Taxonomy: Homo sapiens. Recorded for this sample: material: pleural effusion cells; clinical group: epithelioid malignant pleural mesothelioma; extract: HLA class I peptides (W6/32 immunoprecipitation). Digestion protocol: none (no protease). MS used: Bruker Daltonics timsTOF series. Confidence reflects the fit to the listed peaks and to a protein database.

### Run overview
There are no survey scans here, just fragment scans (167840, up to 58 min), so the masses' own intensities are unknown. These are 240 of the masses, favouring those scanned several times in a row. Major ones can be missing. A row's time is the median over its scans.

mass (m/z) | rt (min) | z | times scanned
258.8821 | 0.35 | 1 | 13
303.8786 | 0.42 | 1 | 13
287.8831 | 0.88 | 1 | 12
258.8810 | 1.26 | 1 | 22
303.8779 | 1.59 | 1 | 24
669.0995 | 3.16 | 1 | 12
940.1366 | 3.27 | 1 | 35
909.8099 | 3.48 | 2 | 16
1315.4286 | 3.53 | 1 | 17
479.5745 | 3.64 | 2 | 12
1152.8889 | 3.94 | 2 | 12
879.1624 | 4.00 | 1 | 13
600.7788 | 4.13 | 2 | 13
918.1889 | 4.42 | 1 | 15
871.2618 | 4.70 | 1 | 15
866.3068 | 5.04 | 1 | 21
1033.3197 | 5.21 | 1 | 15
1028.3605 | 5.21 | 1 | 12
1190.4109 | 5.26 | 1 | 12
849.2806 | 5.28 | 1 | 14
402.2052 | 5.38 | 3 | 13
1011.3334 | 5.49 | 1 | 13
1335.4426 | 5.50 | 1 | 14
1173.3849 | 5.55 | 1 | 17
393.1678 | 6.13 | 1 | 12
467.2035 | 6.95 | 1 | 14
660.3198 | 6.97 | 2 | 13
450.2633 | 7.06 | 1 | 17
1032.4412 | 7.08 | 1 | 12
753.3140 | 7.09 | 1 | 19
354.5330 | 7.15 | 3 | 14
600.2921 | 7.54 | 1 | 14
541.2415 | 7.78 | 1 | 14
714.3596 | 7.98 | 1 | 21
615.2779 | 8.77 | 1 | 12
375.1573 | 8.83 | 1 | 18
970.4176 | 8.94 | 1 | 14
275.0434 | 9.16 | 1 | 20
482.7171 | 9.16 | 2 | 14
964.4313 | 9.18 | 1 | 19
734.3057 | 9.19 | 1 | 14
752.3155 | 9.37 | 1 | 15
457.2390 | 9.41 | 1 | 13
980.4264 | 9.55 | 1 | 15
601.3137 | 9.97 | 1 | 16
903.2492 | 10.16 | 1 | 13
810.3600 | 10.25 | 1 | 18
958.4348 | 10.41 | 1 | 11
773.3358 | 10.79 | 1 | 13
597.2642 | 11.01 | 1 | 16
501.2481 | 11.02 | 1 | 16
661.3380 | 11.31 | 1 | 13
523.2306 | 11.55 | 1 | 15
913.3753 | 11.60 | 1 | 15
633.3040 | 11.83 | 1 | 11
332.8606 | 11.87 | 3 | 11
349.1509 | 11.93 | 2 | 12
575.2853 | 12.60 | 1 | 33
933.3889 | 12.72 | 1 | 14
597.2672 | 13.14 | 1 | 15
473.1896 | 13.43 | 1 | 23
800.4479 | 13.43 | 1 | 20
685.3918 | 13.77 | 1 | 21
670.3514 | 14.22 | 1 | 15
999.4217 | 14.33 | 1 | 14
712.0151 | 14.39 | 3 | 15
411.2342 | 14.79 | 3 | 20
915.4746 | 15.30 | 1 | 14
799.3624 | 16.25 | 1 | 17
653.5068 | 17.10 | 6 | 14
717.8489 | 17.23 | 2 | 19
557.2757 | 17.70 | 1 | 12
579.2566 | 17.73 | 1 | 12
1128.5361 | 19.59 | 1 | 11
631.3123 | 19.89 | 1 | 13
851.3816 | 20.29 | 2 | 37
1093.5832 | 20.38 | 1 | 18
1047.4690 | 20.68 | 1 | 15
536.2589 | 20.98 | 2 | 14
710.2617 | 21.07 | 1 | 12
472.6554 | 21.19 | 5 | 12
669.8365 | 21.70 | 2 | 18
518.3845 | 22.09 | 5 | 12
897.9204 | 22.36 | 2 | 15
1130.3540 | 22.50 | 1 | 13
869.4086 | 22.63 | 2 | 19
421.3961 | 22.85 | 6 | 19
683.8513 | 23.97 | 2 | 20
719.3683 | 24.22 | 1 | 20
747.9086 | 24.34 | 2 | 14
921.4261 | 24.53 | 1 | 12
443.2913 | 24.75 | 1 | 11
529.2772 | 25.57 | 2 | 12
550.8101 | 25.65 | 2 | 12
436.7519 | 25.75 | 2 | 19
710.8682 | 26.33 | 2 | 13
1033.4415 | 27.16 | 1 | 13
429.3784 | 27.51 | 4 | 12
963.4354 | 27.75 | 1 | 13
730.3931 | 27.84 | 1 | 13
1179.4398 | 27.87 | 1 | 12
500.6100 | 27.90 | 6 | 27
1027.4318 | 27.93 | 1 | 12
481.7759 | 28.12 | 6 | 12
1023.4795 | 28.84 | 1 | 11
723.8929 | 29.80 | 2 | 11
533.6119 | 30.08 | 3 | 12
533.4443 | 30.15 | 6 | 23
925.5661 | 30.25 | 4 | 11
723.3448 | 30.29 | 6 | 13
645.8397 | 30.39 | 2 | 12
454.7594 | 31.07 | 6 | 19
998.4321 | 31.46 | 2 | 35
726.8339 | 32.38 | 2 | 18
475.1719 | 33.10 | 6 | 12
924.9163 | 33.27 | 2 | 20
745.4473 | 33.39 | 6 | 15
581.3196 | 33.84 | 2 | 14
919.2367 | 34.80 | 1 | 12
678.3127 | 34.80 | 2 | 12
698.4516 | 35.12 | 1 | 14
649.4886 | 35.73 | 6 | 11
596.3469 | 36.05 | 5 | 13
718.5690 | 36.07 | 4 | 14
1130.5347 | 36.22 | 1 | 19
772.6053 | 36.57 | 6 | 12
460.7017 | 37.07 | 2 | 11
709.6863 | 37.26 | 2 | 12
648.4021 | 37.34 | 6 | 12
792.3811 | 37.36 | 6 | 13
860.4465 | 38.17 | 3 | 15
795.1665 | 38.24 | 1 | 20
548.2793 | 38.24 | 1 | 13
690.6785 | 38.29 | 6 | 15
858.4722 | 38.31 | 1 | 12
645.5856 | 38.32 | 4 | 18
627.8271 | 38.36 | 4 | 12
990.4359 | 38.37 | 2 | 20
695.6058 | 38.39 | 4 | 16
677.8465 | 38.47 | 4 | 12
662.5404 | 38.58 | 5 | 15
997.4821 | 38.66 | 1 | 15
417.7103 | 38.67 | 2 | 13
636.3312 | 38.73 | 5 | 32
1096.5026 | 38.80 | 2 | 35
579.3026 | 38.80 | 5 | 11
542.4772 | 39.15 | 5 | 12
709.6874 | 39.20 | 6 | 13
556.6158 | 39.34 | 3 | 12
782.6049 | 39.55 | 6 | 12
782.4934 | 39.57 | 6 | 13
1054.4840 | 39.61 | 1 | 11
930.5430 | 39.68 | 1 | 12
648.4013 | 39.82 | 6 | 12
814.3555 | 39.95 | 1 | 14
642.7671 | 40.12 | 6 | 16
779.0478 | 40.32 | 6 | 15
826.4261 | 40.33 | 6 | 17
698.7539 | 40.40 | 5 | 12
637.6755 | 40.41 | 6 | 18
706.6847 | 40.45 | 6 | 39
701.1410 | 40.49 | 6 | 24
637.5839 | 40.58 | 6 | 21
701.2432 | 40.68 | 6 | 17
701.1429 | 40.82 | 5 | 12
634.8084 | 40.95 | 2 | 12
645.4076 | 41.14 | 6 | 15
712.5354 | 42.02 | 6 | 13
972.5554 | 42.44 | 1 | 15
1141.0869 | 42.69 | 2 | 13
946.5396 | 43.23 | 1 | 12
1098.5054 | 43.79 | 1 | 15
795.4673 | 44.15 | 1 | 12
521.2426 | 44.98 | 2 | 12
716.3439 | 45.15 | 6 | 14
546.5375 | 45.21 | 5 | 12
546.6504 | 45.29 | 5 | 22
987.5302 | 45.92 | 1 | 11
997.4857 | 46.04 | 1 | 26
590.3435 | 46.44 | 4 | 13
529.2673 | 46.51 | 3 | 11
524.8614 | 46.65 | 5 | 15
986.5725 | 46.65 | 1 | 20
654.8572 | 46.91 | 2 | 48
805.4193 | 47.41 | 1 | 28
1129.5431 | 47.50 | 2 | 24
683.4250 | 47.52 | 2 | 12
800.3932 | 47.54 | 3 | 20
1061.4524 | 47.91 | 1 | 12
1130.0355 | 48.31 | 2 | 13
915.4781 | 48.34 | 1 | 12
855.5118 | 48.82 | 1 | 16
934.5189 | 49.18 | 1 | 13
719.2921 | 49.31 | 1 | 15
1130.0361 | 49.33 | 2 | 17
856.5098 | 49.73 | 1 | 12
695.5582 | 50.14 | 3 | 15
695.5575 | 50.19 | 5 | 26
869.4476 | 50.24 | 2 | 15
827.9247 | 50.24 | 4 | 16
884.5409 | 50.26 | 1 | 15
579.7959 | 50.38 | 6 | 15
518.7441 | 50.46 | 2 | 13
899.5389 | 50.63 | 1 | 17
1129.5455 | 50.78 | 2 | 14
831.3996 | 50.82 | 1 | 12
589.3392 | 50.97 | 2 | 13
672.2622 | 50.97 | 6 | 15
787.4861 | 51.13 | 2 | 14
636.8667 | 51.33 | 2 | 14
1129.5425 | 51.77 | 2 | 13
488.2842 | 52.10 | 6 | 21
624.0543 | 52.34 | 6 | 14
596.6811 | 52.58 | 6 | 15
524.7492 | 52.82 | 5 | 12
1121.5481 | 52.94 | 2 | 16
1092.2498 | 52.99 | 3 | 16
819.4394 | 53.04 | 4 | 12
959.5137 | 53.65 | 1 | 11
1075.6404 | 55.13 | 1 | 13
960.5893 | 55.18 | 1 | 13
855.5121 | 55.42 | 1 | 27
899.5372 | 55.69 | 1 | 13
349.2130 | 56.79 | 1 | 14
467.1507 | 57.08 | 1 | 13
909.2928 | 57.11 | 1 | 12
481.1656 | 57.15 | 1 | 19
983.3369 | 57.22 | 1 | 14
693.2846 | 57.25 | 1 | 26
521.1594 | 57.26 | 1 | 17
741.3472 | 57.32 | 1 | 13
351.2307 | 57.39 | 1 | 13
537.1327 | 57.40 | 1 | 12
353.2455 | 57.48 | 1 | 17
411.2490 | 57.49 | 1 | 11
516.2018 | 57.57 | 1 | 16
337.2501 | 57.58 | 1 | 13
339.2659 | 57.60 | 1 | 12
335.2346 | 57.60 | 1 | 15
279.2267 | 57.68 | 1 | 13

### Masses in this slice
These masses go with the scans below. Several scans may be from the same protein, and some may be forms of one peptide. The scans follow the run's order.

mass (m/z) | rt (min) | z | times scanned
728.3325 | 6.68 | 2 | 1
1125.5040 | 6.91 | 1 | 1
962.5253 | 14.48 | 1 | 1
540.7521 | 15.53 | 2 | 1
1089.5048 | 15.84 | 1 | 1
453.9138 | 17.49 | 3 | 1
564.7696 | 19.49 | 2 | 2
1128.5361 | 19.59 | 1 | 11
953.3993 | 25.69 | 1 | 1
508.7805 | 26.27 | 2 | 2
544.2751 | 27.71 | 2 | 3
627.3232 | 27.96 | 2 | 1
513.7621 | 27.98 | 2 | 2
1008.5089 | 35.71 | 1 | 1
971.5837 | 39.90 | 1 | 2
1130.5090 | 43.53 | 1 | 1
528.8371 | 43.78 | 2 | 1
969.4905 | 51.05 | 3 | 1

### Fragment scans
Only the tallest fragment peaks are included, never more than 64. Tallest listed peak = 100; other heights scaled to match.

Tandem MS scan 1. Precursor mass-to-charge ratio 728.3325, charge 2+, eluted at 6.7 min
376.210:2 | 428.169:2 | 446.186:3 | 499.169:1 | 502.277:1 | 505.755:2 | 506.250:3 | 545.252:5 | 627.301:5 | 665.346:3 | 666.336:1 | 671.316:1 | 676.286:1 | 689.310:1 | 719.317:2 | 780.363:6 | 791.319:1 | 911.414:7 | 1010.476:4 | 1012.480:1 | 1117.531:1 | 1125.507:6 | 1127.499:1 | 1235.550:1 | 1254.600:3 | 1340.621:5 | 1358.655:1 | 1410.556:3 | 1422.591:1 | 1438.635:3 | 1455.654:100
What it could be:
- DSKDVMDSTTTQK, 0.99
From: Pre-mRNA-processing-splicing factor 8 (PRPF8, Q6P2Q9)
Interpreted peaks:
1455.654  precursor
911.414  y8
780.363  y7
1125.507  y10
545.252  b5
627.301  y11++
1340.621  y12
1010.476  y9
446.186  b4
665.346  y6
719.317  precursor-H2O++
428.169  b4-H2O
376.210  y3
505.755  y9++
676.286  b6
791.319  b7
1235.550  y11-H2O

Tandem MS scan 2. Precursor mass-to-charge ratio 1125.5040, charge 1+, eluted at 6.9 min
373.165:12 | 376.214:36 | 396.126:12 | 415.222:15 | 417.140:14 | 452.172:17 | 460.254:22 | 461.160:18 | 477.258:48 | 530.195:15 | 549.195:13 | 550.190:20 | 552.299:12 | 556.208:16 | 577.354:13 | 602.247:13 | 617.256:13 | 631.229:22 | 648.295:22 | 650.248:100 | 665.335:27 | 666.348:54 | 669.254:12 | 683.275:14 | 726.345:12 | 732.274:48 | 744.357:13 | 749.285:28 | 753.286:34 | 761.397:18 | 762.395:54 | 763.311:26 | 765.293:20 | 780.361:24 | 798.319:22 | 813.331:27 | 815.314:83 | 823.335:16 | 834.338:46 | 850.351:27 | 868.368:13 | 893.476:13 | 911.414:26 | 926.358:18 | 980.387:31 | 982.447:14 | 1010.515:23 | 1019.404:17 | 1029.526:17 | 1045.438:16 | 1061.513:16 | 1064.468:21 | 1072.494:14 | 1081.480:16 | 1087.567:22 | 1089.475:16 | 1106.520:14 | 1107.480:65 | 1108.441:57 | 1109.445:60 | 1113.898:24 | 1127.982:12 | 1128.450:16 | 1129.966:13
Relative to scan 1, the neutral mass is about 330.15 Da lighter. Recurring here: that scan's y3, y6, y7 and y8. Shifted by that mass: scan 1's b7 to 461.160 (b4 here).
What it could be:
- DVMDSTTTQK, 0.99
From: Pre-mRNA-processing-splicing factor 8 (PRPF8, Q6P2Q9)
Interpreted peaks:
1107.480  precursor-H2O
732.274  b7-H2O
477.258  y4
376.214  y3
665.335  y6
911.414  y8
780.361  y7
631.229  b6-H2O
461.160  b4

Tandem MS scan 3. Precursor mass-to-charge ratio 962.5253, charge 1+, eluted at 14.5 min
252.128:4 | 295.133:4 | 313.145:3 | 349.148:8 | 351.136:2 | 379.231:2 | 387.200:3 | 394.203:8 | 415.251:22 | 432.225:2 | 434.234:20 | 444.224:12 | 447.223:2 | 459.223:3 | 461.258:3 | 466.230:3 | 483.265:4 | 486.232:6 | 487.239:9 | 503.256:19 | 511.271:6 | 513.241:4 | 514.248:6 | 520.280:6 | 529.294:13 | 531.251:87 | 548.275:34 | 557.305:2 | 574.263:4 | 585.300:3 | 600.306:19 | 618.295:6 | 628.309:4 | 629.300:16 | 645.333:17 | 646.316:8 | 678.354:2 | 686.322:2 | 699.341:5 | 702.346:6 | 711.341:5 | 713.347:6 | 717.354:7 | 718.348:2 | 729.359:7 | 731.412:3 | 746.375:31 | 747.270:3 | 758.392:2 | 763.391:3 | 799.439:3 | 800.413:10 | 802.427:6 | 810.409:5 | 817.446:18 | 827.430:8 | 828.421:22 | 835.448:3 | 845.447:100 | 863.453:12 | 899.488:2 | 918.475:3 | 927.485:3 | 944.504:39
What it could be:
- KAYANPTVV, 0.99
From: F-box only protein 11 (FBXO11, Q86XK2)
Interpreted peaks:
845.447  b8
531.251  b5-NH3
944.504  precursor-H2O
548.275  b5
746.375  b7
415.251  y4
828.421  b8-NH3
434.234  b4
817.446  a8
645.333  b6
529.294  y5
827.430  b8-H2O
349.148  internal YAN
729.359  b7-NH3
520.280  a5
628.309  b6-NH3
295.133  internal NPT-H2O
763.391  y7
313.145  internal NPT

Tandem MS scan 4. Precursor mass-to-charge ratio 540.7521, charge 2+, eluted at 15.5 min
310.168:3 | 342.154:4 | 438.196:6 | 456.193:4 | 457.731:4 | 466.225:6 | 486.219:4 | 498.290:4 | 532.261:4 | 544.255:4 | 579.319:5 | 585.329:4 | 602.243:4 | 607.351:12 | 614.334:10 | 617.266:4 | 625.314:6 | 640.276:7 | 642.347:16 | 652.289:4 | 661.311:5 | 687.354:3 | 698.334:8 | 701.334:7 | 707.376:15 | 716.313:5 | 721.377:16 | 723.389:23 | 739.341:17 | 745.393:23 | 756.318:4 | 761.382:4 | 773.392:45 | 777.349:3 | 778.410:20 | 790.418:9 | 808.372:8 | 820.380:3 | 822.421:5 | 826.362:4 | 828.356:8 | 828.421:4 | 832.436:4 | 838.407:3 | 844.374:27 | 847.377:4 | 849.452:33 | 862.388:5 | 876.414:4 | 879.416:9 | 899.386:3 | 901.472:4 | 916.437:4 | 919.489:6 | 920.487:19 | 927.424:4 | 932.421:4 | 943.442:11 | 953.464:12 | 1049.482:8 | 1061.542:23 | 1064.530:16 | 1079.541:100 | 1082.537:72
What it could be:
- HVAGPYNHW, 0.90
From: Methylcytosine dioxygenase TET1 (TET1, Q8NFU7)
Interpreted peaks:
844.374  y7
739.341  b7
943.442  y8
625.314  b6
716.313  y5
756.318  y6-NH3
456.193  y3
342.154  y2
876.414  b8
602.243  y4-NH3

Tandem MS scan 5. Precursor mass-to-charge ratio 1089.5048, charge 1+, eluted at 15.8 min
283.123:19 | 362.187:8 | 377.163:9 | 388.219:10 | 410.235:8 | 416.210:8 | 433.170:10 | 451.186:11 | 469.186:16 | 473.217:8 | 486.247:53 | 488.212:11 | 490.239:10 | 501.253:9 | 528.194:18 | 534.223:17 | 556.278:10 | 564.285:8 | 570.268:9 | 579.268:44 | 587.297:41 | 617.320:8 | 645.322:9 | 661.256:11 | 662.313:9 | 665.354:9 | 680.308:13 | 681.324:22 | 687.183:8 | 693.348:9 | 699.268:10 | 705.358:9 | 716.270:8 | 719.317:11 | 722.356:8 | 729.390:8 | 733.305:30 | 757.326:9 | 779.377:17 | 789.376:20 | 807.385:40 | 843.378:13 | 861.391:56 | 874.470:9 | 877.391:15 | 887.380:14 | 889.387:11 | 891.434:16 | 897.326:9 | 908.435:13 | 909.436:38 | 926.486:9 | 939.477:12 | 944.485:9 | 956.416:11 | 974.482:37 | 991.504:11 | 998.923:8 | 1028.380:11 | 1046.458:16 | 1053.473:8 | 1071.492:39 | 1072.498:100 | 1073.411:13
What it could be:
- DIKETGYTY, 0.99
From: Pre-mRNA-processing-splicing factor 8 (PRPF8, Q6P2Q9)
Interpreted peaks:
1072.498  precursor-NH3
861.391  y7
486.247  b4
587.297  b5
807.385  b7
1071.492  precursor-H2O
974.482  y8
733.305  y6
789.376  b7-H2O
283.123  y2
779.377  a7
891.434  b8-NH3
908.435  b8
843.378  y7-H2O
451.186  internal ETGY
570.268  b5-NH3
416.210  internal KETG

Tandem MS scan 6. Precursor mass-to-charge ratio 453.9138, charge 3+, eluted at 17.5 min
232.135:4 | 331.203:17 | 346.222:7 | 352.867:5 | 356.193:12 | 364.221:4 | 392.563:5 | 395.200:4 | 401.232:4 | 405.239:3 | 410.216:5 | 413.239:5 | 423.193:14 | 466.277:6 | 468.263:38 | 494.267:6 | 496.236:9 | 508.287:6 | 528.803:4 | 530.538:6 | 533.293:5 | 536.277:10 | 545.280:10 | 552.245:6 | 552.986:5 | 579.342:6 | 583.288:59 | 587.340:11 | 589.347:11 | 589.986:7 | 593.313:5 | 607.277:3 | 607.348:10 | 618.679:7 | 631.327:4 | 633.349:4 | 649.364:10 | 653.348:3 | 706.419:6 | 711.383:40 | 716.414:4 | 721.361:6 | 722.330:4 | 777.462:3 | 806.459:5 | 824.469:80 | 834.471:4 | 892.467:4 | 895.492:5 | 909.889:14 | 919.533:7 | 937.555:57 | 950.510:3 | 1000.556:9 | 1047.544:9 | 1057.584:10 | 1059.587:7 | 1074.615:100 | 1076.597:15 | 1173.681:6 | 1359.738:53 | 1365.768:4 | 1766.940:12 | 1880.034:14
What it could be:
- DAVHLLKDHVGR, 0.99
From: RNA-binding protein 12 (RBM12, Q9NTZ6)
Interpreted peaks:
1074.615  y9
824.469  y7
583.288  y5
937.555  y8
1359.738  precursor
711.383  y6
468.263  y4
331.203  y3
423.193  b4
356.193  y6++
587.340  y10++
536.277  b5
1057.584  y9-NH3
649.364  b6
919.533  y8-H2O
508.287  a5
494.267  internal LKDH
1173.681  y10
806.459  y7-H2O
593.313  b11++
528.803  y9-H2O++
232.135  y2
892.467  b8
395.200  a4
777.462  b7

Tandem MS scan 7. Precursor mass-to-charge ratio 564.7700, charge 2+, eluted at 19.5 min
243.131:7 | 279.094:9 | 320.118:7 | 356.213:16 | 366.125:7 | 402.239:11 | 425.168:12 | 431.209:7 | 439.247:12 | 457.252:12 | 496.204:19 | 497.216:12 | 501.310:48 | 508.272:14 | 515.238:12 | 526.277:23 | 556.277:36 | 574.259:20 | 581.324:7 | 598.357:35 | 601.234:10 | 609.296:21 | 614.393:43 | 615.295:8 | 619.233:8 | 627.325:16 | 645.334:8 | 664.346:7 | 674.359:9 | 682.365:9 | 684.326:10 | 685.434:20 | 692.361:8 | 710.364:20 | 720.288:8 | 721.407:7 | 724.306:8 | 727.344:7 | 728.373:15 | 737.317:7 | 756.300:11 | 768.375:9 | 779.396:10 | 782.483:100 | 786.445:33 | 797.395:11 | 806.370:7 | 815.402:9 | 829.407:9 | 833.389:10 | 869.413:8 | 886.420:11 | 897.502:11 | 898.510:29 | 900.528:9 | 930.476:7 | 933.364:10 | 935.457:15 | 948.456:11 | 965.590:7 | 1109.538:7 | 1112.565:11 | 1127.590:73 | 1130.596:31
What it could be:
- EIITSTTSNY, 0.90
From: Pre-mRNA-processing-splicing factor 8 (PRPF8, Q6P2Q9)
Interpreted peaks:
526.277  b5-H2O
356.213  b3
627.325  b6-H2O
728.373  b7-H2O
457.252  b4
439.247  b4-H2O
756.300  y7-NH3
886.420  y8
279.094  y2-NH3
815.402  b8-H2O
645.334  b6
366.125  y3-NH3
243.131  b2
Probable second peptide in the scan: ETDPAIVINR [z=2] - y3 402.239, y4 501.310, y5 614.393, y6 685.434, y7 782.483, y8 897.502

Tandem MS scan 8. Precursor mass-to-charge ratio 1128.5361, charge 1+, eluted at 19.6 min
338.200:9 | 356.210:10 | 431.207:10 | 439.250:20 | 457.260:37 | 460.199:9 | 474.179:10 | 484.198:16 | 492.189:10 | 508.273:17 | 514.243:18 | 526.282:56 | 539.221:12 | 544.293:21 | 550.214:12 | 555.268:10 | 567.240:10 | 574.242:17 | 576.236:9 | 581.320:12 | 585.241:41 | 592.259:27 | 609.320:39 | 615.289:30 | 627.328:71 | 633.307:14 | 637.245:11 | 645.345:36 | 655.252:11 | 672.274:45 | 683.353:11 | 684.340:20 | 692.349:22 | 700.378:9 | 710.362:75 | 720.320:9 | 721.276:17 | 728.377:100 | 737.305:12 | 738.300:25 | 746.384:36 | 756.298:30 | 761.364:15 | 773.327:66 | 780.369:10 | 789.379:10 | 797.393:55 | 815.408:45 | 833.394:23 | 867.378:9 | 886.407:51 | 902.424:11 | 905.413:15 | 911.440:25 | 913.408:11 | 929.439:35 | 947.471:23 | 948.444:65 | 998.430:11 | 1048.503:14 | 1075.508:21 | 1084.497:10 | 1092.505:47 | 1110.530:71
Same neutral mass as scan 7, at another charge and at about the same time. Recurring here: that scan's b3, b4, b6 and y8.
What it could be:
- EIITSTTSNY, 0.99
From: Pre-mRNA-processing-splicing factor 8 (PRPF8, Q6P2Q9)
Interpreted peaks:
728.377  b7-H2O
627.328  b6-H2O
1110.530  precursor-H2O
773.327  y7
526.282  b5-H2O
886.407  y8
672.274  y6
815.408  b8-H2O
585.241  y5
457.260  b4
645.345  b6
746.384  b7
929.439  b9-H2O
756.298  y7-NH3
833.394  b8
947.471  b9
544.293  b5
484.198  y4
655.252  y6-NH3
567.240  y5-H2O
356.210  b3

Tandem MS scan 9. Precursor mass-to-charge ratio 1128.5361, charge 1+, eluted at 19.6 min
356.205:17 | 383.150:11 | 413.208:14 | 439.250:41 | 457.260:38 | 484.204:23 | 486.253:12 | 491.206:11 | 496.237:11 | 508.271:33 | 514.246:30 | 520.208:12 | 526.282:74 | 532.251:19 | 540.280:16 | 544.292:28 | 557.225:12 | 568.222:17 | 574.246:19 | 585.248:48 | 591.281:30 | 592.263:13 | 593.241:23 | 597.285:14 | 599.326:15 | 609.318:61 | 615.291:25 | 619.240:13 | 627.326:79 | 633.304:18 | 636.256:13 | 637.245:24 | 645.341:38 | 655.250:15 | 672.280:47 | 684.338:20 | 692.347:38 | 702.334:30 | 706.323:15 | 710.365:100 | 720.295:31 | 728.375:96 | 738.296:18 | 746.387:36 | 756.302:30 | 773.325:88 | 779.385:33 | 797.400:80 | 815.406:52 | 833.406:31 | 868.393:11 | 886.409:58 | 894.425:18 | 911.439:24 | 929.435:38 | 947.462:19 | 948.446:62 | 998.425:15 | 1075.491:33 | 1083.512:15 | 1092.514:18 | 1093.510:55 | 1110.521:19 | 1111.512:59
Same precursor as scan 8 and at about the same time. Recurring here: scan 8's b7, b8, b9, y4, y5, y6, y7 and y8.
What it could be:
- EIITSTTSNY, 0.99
From: Pre-mRNA-processing-splicing factor 8 (PRPF8, Q6P2Q9)
Interpreted peaks:
728.375  b7-H2O
773.325  y7
627.326  b6-H2O
526.282  b5-H2O
1111.512  precursor-NH3
886.409  y8
815.406  b8-H2O
585.248  y5
672.280  y6
457.260  b4
929.435  b9-H2O
645.341  b6
746.387  b7
833.406  b8
756.302  y7-NH3
544.292  b5
484.204  y4
1110.521  precursor-H2O
947.462  b9
568.222  y5-NH3
655.250  y6-NH3
383.150  y3
868.393  y8-H2O

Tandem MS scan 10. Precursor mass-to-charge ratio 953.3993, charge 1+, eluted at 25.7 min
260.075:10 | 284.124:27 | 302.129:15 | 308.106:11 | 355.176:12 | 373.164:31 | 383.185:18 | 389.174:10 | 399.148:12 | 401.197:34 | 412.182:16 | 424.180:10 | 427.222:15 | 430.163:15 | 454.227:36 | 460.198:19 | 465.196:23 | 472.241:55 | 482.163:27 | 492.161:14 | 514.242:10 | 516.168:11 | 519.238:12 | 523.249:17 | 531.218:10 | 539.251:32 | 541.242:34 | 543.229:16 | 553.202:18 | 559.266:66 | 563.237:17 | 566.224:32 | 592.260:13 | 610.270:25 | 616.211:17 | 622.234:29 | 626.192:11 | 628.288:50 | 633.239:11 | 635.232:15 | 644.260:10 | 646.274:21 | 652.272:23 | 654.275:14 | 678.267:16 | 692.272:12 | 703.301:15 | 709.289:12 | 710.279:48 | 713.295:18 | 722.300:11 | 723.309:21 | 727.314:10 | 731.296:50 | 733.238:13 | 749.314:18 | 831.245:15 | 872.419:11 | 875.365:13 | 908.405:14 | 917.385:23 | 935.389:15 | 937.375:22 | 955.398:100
What it could be:
- ETAVASSCW, 0.99
From: Mitoguardin 1 (MIGA1, Q8NAN2)
Interpreted peaks:
559.266  b6
472.241  b5
731.296  b8-H2O
628.288  b7-H2O
454.227  b5-H2O
401.197  b4
541.242  b6-H2O
482.163  y4
652.272  y6
723.309  y7
646.274  b7
749.314  b8
383.185  b4-H2O
553.202  y5
935.389  precursor-H2O
302.129  b3
308.106  y2

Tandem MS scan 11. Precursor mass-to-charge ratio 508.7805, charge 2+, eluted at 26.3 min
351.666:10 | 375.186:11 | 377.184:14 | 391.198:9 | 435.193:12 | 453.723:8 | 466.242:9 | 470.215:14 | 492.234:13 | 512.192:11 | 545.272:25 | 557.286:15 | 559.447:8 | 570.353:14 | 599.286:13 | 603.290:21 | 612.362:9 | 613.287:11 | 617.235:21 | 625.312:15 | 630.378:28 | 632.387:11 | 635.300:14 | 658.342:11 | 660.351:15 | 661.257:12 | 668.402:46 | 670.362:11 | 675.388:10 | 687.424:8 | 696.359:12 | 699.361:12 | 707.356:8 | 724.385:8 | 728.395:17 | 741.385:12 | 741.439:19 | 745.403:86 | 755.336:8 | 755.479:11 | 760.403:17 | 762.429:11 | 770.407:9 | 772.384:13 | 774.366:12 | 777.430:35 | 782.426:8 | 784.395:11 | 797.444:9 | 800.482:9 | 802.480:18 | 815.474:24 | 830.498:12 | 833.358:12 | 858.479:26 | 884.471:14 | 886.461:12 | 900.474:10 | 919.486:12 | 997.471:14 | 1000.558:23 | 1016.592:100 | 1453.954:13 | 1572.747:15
What it could be:
- KVMLADSPR, 0.80
- FAGAPITRSP, 0.05
- another sequence or form, 0.15
From: RNA-binding protein 45 (RBM45, Q8IUH3), if the peptide is right
Interpreted peaks for the first candidate:
745.403  b7
545.272  y5
772.384  y7-NH3
658.342  b6

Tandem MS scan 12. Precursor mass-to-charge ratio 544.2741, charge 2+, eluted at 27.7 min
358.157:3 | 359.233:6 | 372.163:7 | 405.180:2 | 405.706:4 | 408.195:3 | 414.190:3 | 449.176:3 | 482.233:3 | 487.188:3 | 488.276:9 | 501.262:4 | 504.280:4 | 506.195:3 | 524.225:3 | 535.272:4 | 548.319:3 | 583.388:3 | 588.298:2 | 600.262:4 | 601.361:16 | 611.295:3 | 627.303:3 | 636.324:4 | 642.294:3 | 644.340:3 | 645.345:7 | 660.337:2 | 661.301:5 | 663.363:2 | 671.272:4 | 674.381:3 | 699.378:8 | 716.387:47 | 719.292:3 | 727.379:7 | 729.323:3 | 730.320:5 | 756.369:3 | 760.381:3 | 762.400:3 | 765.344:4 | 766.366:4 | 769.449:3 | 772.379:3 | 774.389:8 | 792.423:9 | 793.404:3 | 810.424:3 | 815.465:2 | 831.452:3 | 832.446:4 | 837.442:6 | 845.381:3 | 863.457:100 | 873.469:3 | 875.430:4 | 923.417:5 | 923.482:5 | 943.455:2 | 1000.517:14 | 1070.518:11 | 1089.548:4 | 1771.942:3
What it could be:
- SHFDLELRA, 0.95
From: Pre-mRNA-processing-splicing factor 8 (PRPF8, Q6P2Q9)
Interpreted peaks:
863.457  y7
716.387  y6
601.361  y5
1000.517  y8
488.276  y4
699.378  y6-NH3
372.163  b3
359.233  y3
535.272  precursor-H2O++
600.262  b5
487.188  b4
358.157  internal DLE
729.323  b6

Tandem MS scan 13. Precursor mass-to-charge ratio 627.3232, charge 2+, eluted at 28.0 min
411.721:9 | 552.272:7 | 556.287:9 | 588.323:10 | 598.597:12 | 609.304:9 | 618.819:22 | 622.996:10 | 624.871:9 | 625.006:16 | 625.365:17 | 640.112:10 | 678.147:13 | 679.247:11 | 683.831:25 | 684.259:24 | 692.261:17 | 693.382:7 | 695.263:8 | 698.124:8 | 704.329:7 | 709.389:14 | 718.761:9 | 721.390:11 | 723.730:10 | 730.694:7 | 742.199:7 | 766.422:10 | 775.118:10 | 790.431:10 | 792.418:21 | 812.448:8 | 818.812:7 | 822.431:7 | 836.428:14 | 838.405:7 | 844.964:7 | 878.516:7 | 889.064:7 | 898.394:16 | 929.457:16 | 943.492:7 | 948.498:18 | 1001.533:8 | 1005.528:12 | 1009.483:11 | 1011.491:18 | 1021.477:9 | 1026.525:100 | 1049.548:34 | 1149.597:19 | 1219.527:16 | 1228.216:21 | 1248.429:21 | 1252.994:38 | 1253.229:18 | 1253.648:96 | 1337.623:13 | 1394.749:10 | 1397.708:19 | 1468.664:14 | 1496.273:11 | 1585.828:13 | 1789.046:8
What it could be:
- NLPHHVHLTW, 0.99
From: Pre-mRNA-processing-splicing factor 8 (PRPF8, Q6P2Q9)
Interpreted peaks:
1026.525  y8
1253.648  precursor
1049.548  b9
618.819  precursor-NH3++
792.418  y6
948.498  b8
929.457  y7
721.390  internal PHHVHL
556.287  y4

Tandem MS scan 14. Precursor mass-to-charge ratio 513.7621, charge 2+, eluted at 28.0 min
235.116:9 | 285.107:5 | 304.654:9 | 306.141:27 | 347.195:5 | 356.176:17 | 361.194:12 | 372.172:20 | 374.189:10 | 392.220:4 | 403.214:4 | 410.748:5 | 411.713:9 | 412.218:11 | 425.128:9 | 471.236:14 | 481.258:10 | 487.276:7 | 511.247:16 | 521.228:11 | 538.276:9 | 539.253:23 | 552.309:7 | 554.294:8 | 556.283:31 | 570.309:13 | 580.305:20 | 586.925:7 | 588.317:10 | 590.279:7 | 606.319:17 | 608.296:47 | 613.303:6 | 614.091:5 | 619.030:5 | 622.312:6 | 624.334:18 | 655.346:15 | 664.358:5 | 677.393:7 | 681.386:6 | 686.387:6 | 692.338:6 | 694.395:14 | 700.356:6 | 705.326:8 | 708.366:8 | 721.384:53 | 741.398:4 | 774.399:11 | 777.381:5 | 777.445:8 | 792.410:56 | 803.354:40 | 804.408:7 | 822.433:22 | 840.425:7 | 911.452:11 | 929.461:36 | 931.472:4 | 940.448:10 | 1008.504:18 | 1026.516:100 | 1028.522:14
Against scan 13, the neutral mass is about 227.12 Da lighter. Shared peaks include that scan's y4, y6 and y7. Shifted by that mass: that scan's b8 to 721.384 (b6 here), b9 to 822.433 (b7 here).
What it could be:
- PHHVHLTW, 0.99
From: Pre-mRNA-processing-splicing factor 8 (PRPF8, Q6P2Q9)
Interpreted peaks:
1026.516  precursor
792.410  y6
721.384  b6
608.296  b5
929.461  y7
556.283  y4
306.141  y2
822.433  b7
372.172  b3
580.305  a5
511.247  internal HHVH
655.346  y5
471.236  b4
361.194  b6++
911.452  y7-H2O
774.399  y6-H2O
374.189  internal HHV
304.654  b5++
538.276  y4-H2O
235.116  b2
411.713  b7++
590.279  b5-H2O
487.276  internal HVHL
804.408  b7-H2O

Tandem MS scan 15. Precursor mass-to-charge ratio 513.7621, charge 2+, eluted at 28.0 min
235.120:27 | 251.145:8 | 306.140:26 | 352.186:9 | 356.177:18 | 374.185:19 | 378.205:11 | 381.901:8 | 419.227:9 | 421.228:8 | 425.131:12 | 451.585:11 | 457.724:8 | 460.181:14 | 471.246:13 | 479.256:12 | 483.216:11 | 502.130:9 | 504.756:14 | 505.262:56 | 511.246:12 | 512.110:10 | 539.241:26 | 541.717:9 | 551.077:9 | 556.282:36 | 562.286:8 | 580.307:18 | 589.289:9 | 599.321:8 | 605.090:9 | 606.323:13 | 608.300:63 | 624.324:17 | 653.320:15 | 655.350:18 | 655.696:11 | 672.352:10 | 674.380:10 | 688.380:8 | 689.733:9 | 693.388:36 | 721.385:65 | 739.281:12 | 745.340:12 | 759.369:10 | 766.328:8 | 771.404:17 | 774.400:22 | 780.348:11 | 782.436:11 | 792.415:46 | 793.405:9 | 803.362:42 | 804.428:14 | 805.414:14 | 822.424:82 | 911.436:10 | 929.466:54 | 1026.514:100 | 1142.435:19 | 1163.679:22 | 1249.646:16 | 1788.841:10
Same precursor as scan 14 and at about the same time. Recurring here: scan 14's b5, b6, b7, y2, y4, y5, y6 and y7.
What it could be:
- PHHVHLTW, 0.99
From: Pre-mRNA-processing-splicing factor 8 (PRPF8, Q6P2Q9)
Interpreted peaks:
1026.514  precursor
822.424  b7
721.385  b6
608.300  b5
505.262  precursor-NH3++
929.466  y7
792.415  y6
556.282  y4
693.388  a6
235.120  b2
306.140  y2
774.400  y6-H2O
374.185  internal HHV
655.350  y5
580.307  a5
504.756  precursor-H2O++
804.428  b7-H2O
471.246  b4
511.246  internal HHVH
911.436  y7-H2O
419.227  y3
793.405  y6 13C
352.186  b6-H2O++
251.145  internal HL

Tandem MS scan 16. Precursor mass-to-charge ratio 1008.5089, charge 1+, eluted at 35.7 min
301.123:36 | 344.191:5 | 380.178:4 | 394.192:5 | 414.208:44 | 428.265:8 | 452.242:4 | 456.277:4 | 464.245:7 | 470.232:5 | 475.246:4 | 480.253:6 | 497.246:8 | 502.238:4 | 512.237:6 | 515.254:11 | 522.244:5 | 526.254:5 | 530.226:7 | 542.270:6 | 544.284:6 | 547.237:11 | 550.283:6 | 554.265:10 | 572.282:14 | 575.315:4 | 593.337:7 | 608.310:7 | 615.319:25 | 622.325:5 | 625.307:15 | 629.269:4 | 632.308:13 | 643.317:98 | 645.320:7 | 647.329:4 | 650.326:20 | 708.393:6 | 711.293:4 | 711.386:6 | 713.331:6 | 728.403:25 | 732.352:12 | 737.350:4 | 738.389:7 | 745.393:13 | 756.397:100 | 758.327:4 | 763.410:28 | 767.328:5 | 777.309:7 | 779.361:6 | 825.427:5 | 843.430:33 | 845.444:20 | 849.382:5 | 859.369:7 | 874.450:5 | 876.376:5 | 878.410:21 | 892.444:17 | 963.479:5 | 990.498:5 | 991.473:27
What it could be:
- YHITGAISF, 0.99
From: Pre-mRNA-processing-splicing factor 8 (PRPF8, Q6P2Q9)
Interpreted peaks:
756.397  b7
643.317  b6
414.208  b3
301.123  b2
843.430  b8
991.473  precursor-NH3
615.319  a6
728.403  a7
845.444  y8
625.307  b6-H2O
572.282  b5
515.254  b4
554.265  b5-H2O
497.246  b4-H2O
738.389  b7-H2O
708.393  y7
544.284  a5
825.427  b8-H2O
990.498  precursor-H2O

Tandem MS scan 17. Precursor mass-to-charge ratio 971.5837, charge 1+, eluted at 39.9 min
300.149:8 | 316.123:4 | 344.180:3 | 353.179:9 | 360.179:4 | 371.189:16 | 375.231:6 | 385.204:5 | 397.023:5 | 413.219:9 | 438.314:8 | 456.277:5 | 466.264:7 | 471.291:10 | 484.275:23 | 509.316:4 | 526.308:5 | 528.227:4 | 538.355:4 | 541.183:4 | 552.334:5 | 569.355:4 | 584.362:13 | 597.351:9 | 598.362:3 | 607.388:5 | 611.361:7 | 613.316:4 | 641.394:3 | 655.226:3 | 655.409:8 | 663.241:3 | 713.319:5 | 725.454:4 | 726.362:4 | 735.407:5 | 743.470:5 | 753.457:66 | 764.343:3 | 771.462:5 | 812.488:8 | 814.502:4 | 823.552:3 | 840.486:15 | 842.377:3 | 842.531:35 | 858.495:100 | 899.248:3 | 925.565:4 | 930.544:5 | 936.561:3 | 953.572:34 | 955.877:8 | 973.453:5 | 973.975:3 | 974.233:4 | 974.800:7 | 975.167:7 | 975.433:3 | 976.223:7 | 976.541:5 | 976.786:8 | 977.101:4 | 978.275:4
What it could be:
- EVAALIRSL, 0.99
From: Pre-mRNA-processing-splicing factor 8 (PRPF8, Q6P2Q9)
Interpreted peaks:
753.457  b7
842.531  y8
953.572  precursor-H2O
484.275  b5
371.189  b4
840.486  b8
584.362  y5-NH3
471.291  y4-NH3
353.179  b4-H2O
597.351  b6
300.149  b3
812.488  a8
655.409  y6-NH3
466.264  b5-H2O
375.231  y3
743.470  y7
456.277  a5
725.454  y7-H2O
569.355  a6
598.362  b6 13C

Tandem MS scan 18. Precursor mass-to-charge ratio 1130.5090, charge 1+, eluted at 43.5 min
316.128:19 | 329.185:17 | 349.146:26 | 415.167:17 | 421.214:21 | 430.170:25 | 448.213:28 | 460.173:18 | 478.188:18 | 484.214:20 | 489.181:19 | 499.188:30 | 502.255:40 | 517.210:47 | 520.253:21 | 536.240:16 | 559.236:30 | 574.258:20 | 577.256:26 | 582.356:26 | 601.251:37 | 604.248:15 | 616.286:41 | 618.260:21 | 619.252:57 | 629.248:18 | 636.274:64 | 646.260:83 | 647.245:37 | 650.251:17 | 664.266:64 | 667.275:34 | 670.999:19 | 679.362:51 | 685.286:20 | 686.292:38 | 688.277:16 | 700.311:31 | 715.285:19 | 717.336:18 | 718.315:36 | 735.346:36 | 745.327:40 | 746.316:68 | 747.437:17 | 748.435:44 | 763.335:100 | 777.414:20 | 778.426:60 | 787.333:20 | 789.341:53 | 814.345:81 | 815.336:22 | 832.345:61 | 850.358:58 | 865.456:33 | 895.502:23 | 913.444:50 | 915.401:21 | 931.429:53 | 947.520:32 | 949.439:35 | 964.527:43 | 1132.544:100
What it could be:
- WENSFVSVY, 0.99
From: Pre-mRNA-processing-splicing factor 8 (PRPF8, Q6P2Q9)
Interpreted peaks:
763.335  b6
646.260  b5-H2O
746.316  b6-NH3
636.274  a5
664.266  b5
832.345  b7-H2O
850.358  b7
931.429  b8-H2O
517.210  b4
745.327  b6-H2O
647.245  b5-NH3
735.346  a6
949.439  b8
499.188  b4-H2O
448.213  internal NSFV
349.146  internal NSF
430.170  b3
316.128  b2
478.188  internal ENSF

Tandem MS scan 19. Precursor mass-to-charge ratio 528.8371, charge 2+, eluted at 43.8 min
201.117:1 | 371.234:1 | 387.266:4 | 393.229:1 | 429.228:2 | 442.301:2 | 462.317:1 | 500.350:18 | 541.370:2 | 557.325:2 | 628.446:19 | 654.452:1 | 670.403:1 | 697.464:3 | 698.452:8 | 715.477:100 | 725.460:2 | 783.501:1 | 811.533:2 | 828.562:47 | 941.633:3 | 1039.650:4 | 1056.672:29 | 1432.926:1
What it could be:
- DLISKLLVR, 0.99
From: MAP kinase-interacting serine/threonine-protein kinase 2 (MKNK2, Q9HBH9) (or a close relative)
Interpreted peaks:
715.477  y6
828.562  y7
1056.672  precursor
628.446  y5
500.350  y4
698.452  y6-NH3
387.266  y3
941.633  y8
697.464  y6-H2O
442.301  internal LISK
811.533  y7-NH3
429.228  b4
557.325  b5
670.403  b6
201.117  a2
783.501  b7
462.317  y8-H2O++

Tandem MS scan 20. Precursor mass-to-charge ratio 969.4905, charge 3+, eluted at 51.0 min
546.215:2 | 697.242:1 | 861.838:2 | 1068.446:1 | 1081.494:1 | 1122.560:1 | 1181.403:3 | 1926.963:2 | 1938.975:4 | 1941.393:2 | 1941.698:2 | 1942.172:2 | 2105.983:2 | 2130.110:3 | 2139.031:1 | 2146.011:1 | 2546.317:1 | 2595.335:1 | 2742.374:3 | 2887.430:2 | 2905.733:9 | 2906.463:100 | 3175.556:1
What it could be: unidentified

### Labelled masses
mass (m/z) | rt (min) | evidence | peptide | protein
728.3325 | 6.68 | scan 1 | DSKDVMDSTTTQK | PRPF8
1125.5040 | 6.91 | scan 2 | DVMDSTTTQK | PRPF8
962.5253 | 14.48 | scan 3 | KAYANPTVV | FBXO11
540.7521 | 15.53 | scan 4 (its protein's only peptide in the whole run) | HVAGPYNHW | TET1 (rests on one peptide)
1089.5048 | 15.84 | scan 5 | DIKETGYTY | PRPF8
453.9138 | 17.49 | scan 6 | DAVHLLKDHVGR | RBM12
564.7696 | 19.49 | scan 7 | EIITSTTSNY | PRPF8
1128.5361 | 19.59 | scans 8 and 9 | EIITSTTSNY | PRPF8
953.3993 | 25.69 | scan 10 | ETAVASSCW | MIGA1
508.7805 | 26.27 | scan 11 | KVMLADSPR (uncertain) | RBM45, if the peptide is right
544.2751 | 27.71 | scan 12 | SHFDLELRA | PRPF8
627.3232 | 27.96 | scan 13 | NLPHHVHLTW | PRPF8
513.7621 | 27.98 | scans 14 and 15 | PHHVHLTW | PRPF8
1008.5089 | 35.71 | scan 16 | YHITGAISF | PRPF8
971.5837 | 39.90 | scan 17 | EVAALIRSL | PRPF8
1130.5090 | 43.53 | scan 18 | WENSFVSVY | PRPF8
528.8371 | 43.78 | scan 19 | DLISKLLVR | MKNK2 (or a close relative)
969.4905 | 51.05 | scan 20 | not assigned | -

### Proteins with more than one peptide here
- Scans 1, 2, 5, 7, 8, 9, 12, 13, 14, 15, 16, 17 and 18: 10 peptides of Pre-mRNA-processing-splicing factor 8 (PRPF8, Q6P2Q9). These scans cover residues 120-128, 322-331, 679-687, 1170-1178, 1647-1659, 1844-1852, 2053-2062 and 2096-2104 of its 2335 residues.